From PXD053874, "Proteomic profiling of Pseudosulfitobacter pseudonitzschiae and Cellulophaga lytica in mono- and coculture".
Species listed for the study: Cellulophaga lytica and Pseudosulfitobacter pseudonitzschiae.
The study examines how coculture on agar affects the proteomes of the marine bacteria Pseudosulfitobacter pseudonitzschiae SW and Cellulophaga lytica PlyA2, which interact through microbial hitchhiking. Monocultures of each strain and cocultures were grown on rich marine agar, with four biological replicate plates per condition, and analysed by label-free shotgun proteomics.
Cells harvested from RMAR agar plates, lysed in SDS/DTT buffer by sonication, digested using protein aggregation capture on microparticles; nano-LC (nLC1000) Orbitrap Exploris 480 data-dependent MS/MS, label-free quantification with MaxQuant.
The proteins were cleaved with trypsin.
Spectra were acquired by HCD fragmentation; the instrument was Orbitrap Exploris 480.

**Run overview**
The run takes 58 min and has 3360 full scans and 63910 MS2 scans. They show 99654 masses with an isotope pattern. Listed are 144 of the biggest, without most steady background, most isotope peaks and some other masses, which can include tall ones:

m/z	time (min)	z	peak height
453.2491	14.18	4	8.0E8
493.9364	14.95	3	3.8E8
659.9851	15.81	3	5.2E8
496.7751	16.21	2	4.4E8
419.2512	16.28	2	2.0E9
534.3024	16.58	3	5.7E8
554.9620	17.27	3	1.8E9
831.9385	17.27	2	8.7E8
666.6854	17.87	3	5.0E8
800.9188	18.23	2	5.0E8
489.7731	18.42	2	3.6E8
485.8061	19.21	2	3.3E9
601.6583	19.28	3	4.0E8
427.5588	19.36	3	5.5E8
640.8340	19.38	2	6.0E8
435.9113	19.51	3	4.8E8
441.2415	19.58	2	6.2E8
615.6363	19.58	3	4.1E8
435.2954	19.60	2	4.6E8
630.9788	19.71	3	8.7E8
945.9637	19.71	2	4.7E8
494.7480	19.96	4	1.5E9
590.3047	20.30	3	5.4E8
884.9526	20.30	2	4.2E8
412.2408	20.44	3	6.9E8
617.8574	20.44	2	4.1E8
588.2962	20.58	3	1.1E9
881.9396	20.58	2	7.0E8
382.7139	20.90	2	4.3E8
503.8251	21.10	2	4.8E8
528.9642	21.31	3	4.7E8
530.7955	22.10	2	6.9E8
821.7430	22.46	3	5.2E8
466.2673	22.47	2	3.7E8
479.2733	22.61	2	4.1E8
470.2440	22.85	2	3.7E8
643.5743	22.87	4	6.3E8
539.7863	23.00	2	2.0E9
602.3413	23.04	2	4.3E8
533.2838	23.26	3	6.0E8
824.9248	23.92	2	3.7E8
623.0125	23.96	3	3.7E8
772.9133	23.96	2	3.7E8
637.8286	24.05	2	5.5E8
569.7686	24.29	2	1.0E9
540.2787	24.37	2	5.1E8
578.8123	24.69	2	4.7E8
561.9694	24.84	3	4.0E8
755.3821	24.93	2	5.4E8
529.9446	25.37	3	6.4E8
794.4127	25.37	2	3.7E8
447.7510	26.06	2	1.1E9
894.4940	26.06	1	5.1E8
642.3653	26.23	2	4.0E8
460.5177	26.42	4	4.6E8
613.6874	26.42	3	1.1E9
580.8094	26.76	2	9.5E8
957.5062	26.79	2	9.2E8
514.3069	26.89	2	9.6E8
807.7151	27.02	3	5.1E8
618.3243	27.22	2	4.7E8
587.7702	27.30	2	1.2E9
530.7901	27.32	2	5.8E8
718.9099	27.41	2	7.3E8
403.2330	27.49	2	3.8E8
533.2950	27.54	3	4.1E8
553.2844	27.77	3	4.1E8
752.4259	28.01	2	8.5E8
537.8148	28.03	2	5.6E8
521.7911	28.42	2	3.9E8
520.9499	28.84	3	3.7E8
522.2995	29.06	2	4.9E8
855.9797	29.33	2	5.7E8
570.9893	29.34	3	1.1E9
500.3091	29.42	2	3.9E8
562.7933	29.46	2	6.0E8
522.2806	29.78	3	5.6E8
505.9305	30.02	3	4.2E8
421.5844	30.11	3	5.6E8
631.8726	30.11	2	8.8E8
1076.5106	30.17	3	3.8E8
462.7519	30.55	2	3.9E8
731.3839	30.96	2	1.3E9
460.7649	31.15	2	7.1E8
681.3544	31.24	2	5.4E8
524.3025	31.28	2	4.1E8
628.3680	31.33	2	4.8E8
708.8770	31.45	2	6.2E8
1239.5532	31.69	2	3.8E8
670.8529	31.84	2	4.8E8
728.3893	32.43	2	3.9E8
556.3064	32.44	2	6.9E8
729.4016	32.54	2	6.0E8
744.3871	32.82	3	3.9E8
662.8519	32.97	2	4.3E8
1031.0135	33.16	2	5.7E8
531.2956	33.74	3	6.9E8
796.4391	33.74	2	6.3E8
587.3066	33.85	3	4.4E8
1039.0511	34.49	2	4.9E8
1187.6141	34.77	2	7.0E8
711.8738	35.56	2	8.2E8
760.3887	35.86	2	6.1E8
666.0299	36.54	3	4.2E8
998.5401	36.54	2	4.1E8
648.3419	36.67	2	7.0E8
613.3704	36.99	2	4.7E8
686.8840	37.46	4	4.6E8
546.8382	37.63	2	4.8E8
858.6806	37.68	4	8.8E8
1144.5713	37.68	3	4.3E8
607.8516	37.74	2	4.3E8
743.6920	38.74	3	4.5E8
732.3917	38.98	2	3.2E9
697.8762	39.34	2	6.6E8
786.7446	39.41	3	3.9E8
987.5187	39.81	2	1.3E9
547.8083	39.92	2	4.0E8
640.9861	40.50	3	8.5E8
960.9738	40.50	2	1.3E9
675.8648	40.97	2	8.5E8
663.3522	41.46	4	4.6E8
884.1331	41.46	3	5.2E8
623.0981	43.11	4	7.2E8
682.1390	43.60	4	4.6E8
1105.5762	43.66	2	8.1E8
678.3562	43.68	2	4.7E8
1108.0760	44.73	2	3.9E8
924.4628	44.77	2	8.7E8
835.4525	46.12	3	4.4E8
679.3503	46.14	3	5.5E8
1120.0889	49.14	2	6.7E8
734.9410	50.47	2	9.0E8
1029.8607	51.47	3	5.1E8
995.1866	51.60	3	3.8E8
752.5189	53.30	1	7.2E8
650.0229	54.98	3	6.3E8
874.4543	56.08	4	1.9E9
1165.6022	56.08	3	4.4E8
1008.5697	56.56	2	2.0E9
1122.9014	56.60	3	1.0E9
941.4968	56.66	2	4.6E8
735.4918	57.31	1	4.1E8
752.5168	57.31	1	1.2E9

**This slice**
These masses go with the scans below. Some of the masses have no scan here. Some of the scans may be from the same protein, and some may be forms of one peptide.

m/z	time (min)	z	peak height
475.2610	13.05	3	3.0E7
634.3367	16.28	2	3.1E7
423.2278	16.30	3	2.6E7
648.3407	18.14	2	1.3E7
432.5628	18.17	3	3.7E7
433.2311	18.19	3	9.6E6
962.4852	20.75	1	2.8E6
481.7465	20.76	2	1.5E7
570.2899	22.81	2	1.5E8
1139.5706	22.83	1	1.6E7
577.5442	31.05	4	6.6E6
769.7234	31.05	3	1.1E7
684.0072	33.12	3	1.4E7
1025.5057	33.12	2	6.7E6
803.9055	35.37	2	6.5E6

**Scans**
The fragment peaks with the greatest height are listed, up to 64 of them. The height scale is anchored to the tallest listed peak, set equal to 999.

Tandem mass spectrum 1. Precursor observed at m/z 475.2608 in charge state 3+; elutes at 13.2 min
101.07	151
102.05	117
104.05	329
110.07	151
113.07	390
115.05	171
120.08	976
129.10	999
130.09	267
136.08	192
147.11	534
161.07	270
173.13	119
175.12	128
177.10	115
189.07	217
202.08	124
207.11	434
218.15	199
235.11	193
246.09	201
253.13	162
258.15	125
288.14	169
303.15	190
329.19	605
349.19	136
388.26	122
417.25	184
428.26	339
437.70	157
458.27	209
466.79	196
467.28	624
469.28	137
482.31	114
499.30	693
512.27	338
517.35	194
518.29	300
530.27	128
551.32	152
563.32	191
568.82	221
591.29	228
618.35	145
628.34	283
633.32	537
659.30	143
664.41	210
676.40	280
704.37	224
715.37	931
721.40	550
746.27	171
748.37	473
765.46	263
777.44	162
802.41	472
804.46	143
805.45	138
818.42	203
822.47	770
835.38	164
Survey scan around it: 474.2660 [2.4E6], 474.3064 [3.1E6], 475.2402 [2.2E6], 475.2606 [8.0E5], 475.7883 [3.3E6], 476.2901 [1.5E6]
Leading candidate: RGSGATETFTIRK (90%)
Source protein: Large ribosomal subunit protein bL19 (rplS, F0RFA7)
Interpreted peaks:
immonium E 102.05
immonium F 120.08
y1-H2O 129.10
y1-NH3 130.09
y1 147.11
y4 517.35
b6 530.27
b7 659.30
y5 664.41
y6 765.46
Another precursor seems to contribute: KGTLYLQK, 2+, precursor 475.79. Ions: y3 388.26, y4 551.32, b5 563.32, b6 676.40, b7 804.46, y7 822.47

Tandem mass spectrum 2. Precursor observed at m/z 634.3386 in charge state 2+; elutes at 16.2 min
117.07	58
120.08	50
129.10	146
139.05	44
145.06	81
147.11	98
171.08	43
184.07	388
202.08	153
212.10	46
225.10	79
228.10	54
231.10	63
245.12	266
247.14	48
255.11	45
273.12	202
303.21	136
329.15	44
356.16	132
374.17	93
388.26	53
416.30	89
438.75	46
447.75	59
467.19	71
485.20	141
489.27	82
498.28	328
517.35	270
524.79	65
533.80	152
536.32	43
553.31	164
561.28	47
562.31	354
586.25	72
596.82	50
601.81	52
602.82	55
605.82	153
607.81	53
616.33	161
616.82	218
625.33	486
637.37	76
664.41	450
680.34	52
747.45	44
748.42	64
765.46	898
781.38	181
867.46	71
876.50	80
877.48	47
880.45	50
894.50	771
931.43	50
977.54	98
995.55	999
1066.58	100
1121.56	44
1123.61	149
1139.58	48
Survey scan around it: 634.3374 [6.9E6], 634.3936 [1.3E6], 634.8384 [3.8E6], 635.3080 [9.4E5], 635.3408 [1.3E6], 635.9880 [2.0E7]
Compared with scan 1, the neutral mass is about 156.10 Da lighter. The peaks in common include scan 1's y1, y4, y5 and y6. Shifted by that mass: that scan's b6 to 374.17 (b5 here).
Leading candidate: GSGATETFTIRK (99%)
Source protein: Large ribosomal subunit protein bL19 (rplS, F0RFA7)
Interpreted peaks:
a2 117.07
immonium F 120.08
y1-H2O 129.10
b2 145.06
y1 147.11
b3-H2O 184.07
b3 202.08
internal-TE 231.10
a4 245.12
b4-H2O 255.11
b4 273.12
y2 303.21
b5-H2O 356.16
b5 374.17
y3 416.30
y7-H2O++ 438.75
y7++ 447.75
b6-H2O 485.20
y8-H2O++ 489.27
y8++ 498.28
y4 517.35
y9-H2O++ 524.79
y9++ 533.80
y10-H2O++ 553.31
b11++ 561.28
y10++ 562.31
b7-H2O 586.25
y11-H2O++ 596.82
y11++ 605.82
parent-H2O++ 625.33
y5 664.41
y6-H2O 747.45
y6 765.46
y7-H2O 876.50
y7-NH3 877.48
y7 894.50
y8-H2O 977.54
y8 995.55
y9 1066.58
b11 1121.56
y10 1123.61

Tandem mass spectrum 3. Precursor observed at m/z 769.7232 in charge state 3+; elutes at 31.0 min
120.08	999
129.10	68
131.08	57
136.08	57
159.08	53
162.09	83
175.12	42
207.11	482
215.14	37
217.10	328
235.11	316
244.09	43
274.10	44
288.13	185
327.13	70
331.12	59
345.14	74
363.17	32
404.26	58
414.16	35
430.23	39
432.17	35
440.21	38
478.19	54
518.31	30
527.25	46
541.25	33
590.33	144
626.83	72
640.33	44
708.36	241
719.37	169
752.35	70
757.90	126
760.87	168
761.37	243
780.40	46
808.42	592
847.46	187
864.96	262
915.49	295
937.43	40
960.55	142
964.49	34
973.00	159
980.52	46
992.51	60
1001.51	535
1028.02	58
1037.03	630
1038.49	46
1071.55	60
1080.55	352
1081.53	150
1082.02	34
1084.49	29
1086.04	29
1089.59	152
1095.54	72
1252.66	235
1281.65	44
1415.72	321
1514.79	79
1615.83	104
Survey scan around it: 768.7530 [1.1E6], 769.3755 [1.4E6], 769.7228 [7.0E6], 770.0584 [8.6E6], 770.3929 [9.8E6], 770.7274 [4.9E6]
Leading candidate: FSAGDTITVYYEIKEGEKTR (99%)
Source protein: Large ribosomal subunit protein bL19 (rplS, F0RFA7)
Interpreted peaks:
immonium F 120.08
internal-SA-CO 131.08
immonium Y 136.08
internal-SA 159.08
y1 175.12
a2 207.11
internal-TI 215.14
b2-H2O 217.10
b2 235.11
internal-AGD 244.09
internal-GDT 274.10
b3-H2O 288.13
internal-SAGD 331.12
internal-AGDT 345.14
b4 363.17
y3 404.26
b5 478.19
y5 590.33
y10++ 626.83
y11++ 708.36
y6 719.37
y12++ 757.90
y13++ 808.42
y7 847.46
y14++ 864.96
y15++ 915.49
y8 960.55
y16-NH3++ 964.49
y16++ 973.00
y17-H2O++ 992.51
y17++ 1001.51
y18-H2O++ 1028.02
y18++ 1037.03
y19-H2O++ 1071.55
y19++ 1080.55
y9 1089.59
y10 1252.66
y11 1415.72
y12 1514.79
y13 1615.83

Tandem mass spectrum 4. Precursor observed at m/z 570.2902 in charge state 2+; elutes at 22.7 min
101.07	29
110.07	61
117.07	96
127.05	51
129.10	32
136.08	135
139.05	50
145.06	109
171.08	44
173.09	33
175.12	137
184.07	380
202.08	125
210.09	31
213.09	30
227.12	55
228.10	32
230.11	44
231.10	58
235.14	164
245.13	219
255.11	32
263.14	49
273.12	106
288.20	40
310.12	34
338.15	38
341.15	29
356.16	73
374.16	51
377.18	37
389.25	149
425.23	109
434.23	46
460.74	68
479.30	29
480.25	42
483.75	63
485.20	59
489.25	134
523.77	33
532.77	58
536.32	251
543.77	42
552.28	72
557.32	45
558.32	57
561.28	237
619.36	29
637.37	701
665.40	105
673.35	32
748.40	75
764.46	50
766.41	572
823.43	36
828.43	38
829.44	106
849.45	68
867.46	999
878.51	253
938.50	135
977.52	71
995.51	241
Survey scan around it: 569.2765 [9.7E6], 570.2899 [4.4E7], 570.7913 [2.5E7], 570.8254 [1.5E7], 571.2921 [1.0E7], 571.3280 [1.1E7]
Against scan 2, the neutral mass is about 128.10 Da lighter. Recurring here: that scan's b2, b3, b4 and b5. Moved by the same mass: scan 2's y2 to 175.12 (y1 here), y3 to 288.20 (y2 here), y4 to 389.25 (y3 here), y5 to 536.32 (y4 here), y6 to 637.37 (y5 here).
Leading candidate: GSGATETFTIR (99%)
Source protein: Large ribosomal subunit protein bL19 (rplS, F0RFA7)
Interpreted peaks:
a2 117.07
b2-H2O 127.05
b2 145.06
internal-AT 173.09
y1 175.12
b3-H2O 184.07
b3 202.08
internal-TE-H2O 213.09
internal-GAT 230.11
internal-TE 231.10
a4 245.13
b4-H2O 255.11
b4 273.12
y2 288.20
b5-H2O 356.16
b5 374.16
y3 389.25
y7-H2O++ 425.23
y7++ 434.23
y8-H2O++ 460.74
b6-H2O 485.20
y9-H2O++ 489.25
y10-H2O++ 532.77
y4 536.32
parent-H2O++ 561.28
y5-H2O 619.36
y5 637.37
y6-H2O 748.40
y6 766.41
y7-H2O 849.45
y7 867.46
y8 938.50
y9 995.51
Another precursor seems to contribute: YVNVSVFGKK, 2+, precursor 570.83. Ions: b2 263.14, b3 377.18, y4 479.30, y6 665.40, y7 764.46, y8 878.51

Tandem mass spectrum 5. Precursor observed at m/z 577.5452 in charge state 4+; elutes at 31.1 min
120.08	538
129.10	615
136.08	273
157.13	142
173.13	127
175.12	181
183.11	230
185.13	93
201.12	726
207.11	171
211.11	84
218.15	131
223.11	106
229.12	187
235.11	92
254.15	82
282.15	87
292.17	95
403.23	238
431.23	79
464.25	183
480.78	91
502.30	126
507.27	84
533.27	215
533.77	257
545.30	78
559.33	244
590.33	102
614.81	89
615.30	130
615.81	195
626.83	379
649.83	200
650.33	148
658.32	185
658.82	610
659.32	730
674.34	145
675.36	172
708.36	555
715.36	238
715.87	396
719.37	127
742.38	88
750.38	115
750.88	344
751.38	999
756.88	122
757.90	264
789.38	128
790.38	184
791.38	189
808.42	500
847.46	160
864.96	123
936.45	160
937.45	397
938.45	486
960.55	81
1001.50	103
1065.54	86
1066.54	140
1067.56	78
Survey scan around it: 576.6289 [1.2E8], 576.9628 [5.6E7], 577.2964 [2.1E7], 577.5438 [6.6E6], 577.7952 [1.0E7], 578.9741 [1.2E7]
Same neutral mass as scan 3, in a different charge state and at about the same time. Recurring here: scan 3's y7, y8, y10++, y11++, y12++, y13++, y14++ and y17++.
Leading candidate: FSAGDTITVYYEIKEGEKTR (99%)
Source protein: Large ribosomal subunit protein bL19 (rplS, F0RFA7)
Interpreted peaks:
immonium F 120.08
immonium Y 136.08
y1 175.12
a2 207.11
b2 235.11
y8++ 480.78
y9++ 545.30
y5 590.33
y10++ 626.83
y11++ 708.36
y6 719.37
y12++ 757.90
y13++ 808.42
y7 847.46
y14++ 864.96
y8 960.55
y17++ 1001.50

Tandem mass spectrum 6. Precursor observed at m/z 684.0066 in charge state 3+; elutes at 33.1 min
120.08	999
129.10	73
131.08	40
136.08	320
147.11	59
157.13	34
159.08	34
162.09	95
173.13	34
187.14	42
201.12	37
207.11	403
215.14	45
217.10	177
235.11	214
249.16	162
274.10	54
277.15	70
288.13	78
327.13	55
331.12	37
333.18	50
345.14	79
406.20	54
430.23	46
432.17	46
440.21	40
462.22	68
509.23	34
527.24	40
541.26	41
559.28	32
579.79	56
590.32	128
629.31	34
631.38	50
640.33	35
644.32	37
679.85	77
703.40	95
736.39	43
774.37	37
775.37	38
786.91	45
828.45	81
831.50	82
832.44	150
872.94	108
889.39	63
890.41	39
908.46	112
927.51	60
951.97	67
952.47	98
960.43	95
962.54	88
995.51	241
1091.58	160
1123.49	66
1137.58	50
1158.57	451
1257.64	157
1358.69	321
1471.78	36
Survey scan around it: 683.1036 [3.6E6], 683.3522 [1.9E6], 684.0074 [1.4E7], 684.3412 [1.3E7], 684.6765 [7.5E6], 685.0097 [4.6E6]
Compared with scan 3, the neutral mass is about 257.15 Da lighter. The peaks in common include that scan's b2. Moved by the same mass: scan 3's y3 to 147.11 (y1 here), y5 to 333.18 (y3 here), y6 to 462.22 (y4 here), y7 to 590.32 (y5 here), y8 to 703.40 (y6 here).
Leading candidate: FSAGDTITVYYEIKEGEK (99%)
Source protein: Large ribosomal subunit protein bL19 (rplS, F0RFA7)
Interpreted peaks:
immonium F 120.08
y1-H2O 129.10
internal-SA-CO 131.08
immonium Y 136.08
y1 147.11
internal-SA 159.08
internal-TV-CO 173.13
internal-TI-CO 187.14
internal-TV 201.12
a2 207.11
internal-TI 215.14
b2-H2O 217.10
b2 235.11
internal-GDT 274.10
b3-H2O 288.13
internal-SAGD 331.12
y3 333.18
internal-AGDT 345.14
y4 462.22
y9++ 579.79
y5 590.32
y11++ 679.85
y6 703.40
y12++ 736.39
b8-H2O 775.37
y13++ 786.91
y7 832.44
y15++ 872.94
y16++ 908.46
y17++ 951.97
y17++ isotope 952.47
y8 995.51
y9 1158.57
y10 1257.64
y11 1358.69
y12 1471.78
Another precursor seems to contribute: YIEMSLSGNIIK, 2+, precursor 684.37. Ions: b2 277.15, b3 406.20, y6 631.38, y8 831.50, y9 962.54, y10 1091.58

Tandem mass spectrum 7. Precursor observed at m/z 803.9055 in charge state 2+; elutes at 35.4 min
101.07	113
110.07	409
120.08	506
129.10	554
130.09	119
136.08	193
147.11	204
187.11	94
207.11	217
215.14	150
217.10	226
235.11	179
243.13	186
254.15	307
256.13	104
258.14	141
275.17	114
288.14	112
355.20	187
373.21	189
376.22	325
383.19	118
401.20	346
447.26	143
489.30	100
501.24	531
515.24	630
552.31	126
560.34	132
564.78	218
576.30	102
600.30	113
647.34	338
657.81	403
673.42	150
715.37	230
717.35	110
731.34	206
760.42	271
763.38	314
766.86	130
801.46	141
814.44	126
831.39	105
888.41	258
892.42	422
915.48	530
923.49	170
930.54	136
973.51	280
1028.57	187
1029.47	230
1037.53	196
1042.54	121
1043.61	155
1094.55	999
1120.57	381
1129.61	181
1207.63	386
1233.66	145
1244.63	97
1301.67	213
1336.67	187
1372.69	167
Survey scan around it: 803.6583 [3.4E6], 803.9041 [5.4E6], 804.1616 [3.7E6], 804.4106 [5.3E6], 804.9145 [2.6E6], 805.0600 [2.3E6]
Relative to scan 6, this peptide measures about 443.20 Da lighter. Shared peaks include scan 6's b2 and y1. Shifted by that mass: scan 6's y8 to 552.31 (y4 here), y9 to 715.37 (y5 here), y10 to 814.44 (y6 here), y11 to 915.48 (y7 here), y12 to 1028.57 (y8 here).
Leading candidate: FSAGDTITVYYEIK (99%)
Source protein: Large ribosomal subunit protein bL19 (rplS, F0RFA7)
Interpreted peaks:
immonium F 120.08
y1-H2O 129.10
y1-NH3 130.09
immonium Y 136.08
y1 147.11
a2 207.11
b2-H2O 217.10
b2 235.11
b3-H2O 288.14
y4 552.31
y5 715.37
y6 814.44
y7 915.48
y8 1028.57
y9 1129.61
y10 1244.63
y11 1301.67
y12 1372.69
Another precursor seems to contribute: GTIEIGNYIAEATQK, 2+, precursor 804.42. Ions: y2 275.17, y3 376.22, b4 401.20, y4 447.26, y5 576.30, y6 647.34, y7 760.42, y8 923.49, y9 1037.53, y10 1094.55, y11 1207.63, y12 1336.67

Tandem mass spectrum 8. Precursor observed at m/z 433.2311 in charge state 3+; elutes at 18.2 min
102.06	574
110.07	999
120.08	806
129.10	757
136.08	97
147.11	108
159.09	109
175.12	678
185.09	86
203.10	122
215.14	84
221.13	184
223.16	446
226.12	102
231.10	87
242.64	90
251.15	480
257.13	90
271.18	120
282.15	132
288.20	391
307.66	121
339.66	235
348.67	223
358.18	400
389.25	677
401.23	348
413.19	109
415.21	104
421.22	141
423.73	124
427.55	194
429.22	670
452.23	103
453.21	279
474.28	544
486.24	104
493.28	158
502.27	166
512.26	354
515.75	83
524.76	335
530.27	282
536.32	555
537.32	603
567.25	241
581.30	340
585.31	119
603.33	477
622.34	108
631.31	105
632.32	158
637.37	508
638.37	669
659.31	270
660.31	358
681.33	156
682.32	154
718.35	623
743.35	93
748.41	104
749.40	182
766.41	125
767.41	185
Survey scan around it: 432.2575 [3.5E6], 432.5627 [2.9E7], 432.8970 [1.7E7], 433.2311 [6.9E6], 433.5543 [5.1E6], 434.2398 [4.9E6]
Leading candidate: RGSGATETFTIR selected as M+2 (99%)
Source protein: Large ribosomal subunit protein bL19 (rplS, F0RFA7)
Interpreted peaks:
immonium E 102.06
immonium F 120.08
y1 175.12
y2-NH3 271.18
y2 288.20
b4 358.18
y3 389.25
a5 401.23
b5 429.22
a6 502.27
b6-H2O 512.26
b6 530.27
y4 536.32
y4 isotope 537.32
a7 631.31
a7 isotope 632.32
y5 637.37
y5 isotope 638.37
b7 659.31
b7 isotope 660.31
y6 766.41
y6 isotope 767.41

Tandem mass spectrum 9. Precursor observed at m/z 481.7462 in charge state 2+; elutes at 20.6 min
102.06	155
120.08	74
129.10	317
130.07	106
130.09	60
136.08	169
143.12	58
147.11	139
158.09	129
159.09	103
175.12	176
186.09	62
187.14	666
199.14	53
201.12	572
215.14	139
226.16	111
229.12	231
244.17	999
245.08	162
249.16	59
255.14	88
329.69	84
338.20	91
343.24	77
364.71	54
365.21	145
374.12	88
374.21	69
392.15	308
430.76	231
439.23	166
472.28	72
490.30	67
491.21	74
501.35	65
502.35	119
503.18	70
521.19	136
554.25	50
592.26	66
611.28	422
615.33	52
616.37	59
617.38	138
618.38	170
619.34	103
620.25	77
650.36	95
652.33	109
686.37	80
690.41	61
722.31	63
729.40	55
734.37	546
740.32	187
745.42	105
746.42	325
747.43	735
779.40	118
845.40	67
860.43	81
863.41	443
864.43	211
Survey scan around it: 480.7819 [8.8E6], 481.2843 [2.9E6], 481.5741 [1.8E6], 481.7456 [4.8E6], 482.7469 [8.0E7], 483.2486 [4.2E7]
Leading candidate: VEDEFVPK (99%)
Source protein: Large ribosomal subunit protein bL19 (rplS, F0RFA7)
Interpreted peaks:
immonium E 102.06
immonium F 120.08
y1-H2O 129.10
y1-NH3 130.09
y1 147.11
a2 201.12
y2-H2O 226.16
b2 229.12
y2 244.17
y3 343.24
internal-EDE 374.12
internal-DEF 392.15
y4 490.30
internal-DEFV 491.21
internal-EDEF 521.19
y5 619.34
y6 734.37
y7-H2O 845.40
y7 863.41

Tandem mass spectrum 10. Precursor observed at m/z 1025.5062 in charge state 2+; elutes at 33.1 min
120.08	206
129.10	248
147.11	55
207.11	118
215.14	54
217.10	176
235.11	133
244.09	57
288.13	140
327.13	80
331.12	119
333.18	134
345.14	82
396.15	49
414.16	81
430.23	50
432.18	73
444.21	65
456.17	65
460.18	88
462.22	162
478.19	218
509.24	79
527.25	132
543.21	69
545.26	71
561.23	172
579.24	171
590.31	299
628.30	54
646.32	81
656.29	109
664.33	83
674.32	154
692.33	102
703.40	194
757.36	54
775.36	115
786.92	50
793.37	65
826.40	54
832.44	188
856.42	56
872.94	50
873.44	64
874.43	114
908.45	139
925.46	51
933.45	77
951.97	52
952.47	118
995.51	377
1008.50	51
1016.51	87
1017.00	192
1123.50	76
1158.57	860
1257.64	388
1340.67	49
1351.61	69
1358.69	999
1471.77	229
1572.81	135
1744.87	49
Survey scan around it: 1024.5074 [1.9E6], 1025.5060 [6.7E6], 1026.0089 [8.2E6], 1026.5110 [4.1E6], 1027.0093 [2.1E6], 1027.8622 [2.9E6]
The same neutral mass as scan 6, at another charge and at about the same time. The peaks in common include scan 6's y9, y10, y11, y12, y13++, y15++, y16++ and y17++.
Leading candidate: FSAGDTITVYYEIKEGEK (99%)
Source protein: Large ribosomal subunit protein bL19 (rplS, F0RFA7)
Interpreted peaks:
immonium F 120.08
y1-H2O 129.10
y1 147.11
a2 207.11
internal-TI 215.14
b2-H2O 217.10
b2 235.11
internal-AGD 244.09
b3-H2O 288.13
internal-SAGD 331.12
y3 333.18
internal-AGDT 345.14
y4-H2O 444.21
internal-YYE 456.17
b5-H2O 460.18
y4 462.22
b5 478.19
b6-H2O 561.23
b6 579.24
y5 590.31
a7 664.33
b7-H2O 674.32
b7 692.33
y6 703.40
b8-H2O 775.36
y13++ 786.92
b8 793.37
y7 832.44
y15++ 872.94
y15++ isotope 873.44
b9-H2O 874.43
y16++ 908.45
y17++ 951.97
y8 995.51
parent-NH3++ 1017.00
y9 1158.57
y10 1257.64
y11-H2O 1340.67
y11 1358.69
y12 1471.77
y13 1572.81
y15 1744.87

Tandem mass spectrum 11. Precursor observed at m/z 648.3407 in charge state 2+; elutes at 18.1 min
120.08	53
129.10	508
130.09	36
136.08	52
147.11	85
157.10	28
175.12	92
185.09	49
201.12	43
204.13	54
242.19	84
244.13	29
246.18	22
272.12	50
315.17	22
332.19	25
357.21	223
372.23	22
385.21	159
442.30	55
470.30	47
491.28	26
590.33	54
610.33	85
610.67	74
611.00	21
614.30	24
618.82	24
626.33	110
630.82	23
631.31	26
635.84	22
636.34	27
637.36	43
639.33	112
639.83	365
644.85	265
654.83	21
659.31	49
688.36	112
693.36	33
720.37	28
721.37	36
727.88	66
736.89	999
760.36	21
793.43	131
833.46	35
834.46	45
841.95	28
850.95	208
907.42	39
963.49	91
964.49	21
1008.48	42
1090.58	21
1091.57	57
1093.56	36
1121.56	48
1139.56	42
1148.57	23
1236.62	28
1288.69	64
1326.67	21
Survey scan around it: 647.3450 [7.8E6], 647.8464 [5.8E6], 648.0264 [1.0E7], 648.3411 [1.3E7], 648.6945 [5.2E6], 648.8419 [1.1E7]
Leading candidate: RGSGATETFTIR (99%)
Source protein: Large ribosomal subunit protein bL19 (rplS, F0RFA7)
Interpreted peaks:
immonium F 120.08
y1 175.12
y3-NH3 372.23
a7 631.31
y5 637.36
parent-H2O++ 639.33
parent-NH3++ 639.83
b7 659.31
b8 760.36
b9 907.42
b10 1008.48
a11 1093.56
b11 1121.56
y11 1139.56
Another precursor seems to contribute: IKDIPSPTGSIRGETGSVK, 3+, precursor 648.03. Ions: y1 147.11, b2 242.19, y2 246.18, b3 357.21, b4 470.30, y5 491.28, y13 1288.69

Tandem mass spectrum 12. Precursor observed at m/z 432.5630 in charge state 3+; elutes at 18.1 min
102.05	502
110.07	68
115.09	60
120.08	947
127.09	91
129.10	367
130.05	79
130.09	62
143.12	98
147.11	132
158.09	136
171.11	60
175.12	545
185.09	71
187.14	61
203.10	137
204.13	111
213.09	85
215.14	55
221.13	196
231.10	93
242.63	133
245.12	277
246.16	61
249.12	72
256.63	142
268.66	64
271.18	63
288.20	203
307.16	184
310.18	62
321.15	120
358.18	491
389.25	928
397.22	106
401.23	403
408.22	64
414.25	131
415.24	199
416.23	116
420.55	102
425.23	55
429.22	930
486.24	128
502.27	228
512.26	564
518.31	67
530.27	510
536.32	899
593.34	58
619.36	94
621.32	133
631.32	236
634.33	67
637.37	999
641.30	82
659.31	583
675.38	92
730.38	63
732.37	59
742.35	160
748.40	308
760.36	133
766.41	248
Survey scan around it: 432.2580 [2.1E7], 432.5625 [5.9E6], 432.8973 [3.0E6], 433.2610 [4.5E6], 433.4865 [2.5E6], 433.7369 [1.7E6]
Same neutral mass as scan 11, at another charge and at about the same time. The peaks in common include scan 11's b7, b8, y1 and y5.
Leading candidate: RGSGATETFTIR (99%)
Source protein: Large ribosomal subunit protein bL19 (rplS, F0RFA7)
Interpreted peaks:
immonium E 102.05
immonium F 120.08
y1-NH3 158.09
y1 175.12
internal-TI-CO 187.14
internal-TE-CO 203.10
internal-TE-H2O 213.09
internal-TI 215.14
internal-TF-CO 221.13
internal-TE 231.10
internal-TF 249.12
b6-H2O++ 256.63
y4++ 268.66
y2-NH3 271.18
y2 288.20
y5-H2O++ 310.18
b7-H2O++ 321.15
b4 358.18
y3 389.25
a5 401.23
b5 429.22
a6 502.27
b6-H2O 512.26
y4-H2O 518.31
b6 530.27
y4 536.32
y5-H2O 619.36
a7 631.32
y5 637.37
b7-H2O 641.30
b7 659.31
a8 732.37
b8-H2O 742.35
y6-H2O 748.40
b8 760.36
y6 766.41

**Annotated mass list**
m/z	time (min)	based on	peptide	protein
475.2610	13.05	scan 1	RGSGATETFTIRK	rplS
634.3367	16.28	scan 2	GSGATETFTIRK	rplS
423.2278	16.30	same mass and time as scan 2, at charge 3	GSGATETFTIRK	rplS
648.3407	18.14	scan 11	RGSGATETFTIR	rplS
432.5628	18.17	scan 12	RGSGATETFTIR	rplS
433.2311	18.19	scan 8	RGSGATETFTIR selected as M+2	rplS
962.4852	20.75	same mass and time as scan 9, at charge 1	VEDEFVPK	rplS
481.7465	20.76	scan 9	VEDEFVPK	rplS
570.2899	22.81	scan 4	GSGATETFTIR	rplS
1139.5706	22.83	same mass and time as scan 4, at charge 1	GSGATETFTIR	rplS
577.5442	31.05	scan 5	FSAGDTITVYYEIKEGEKTR	rplS
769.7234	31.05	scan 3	FSAGDTITVYYEIKEGEKTR	rplS
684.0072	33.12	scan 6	FSAGDTITVYYEIKEGEK	rplS
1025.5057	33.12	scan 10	FSAGDTITVYYEIKEGEK	rplS
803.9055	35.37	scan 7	FSAGDTITVYYEIK	rplS

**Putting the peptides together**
- Scans 1, 2, 3, 4, 5, 6, 7, 8, 9, 10, 11 and 12: 8 peptides of Large ribosomal subunit protein bL19 (rplS, F0RFA7). These scans cover residues 8-15, 21-40 and 52-64 of its 116 residues.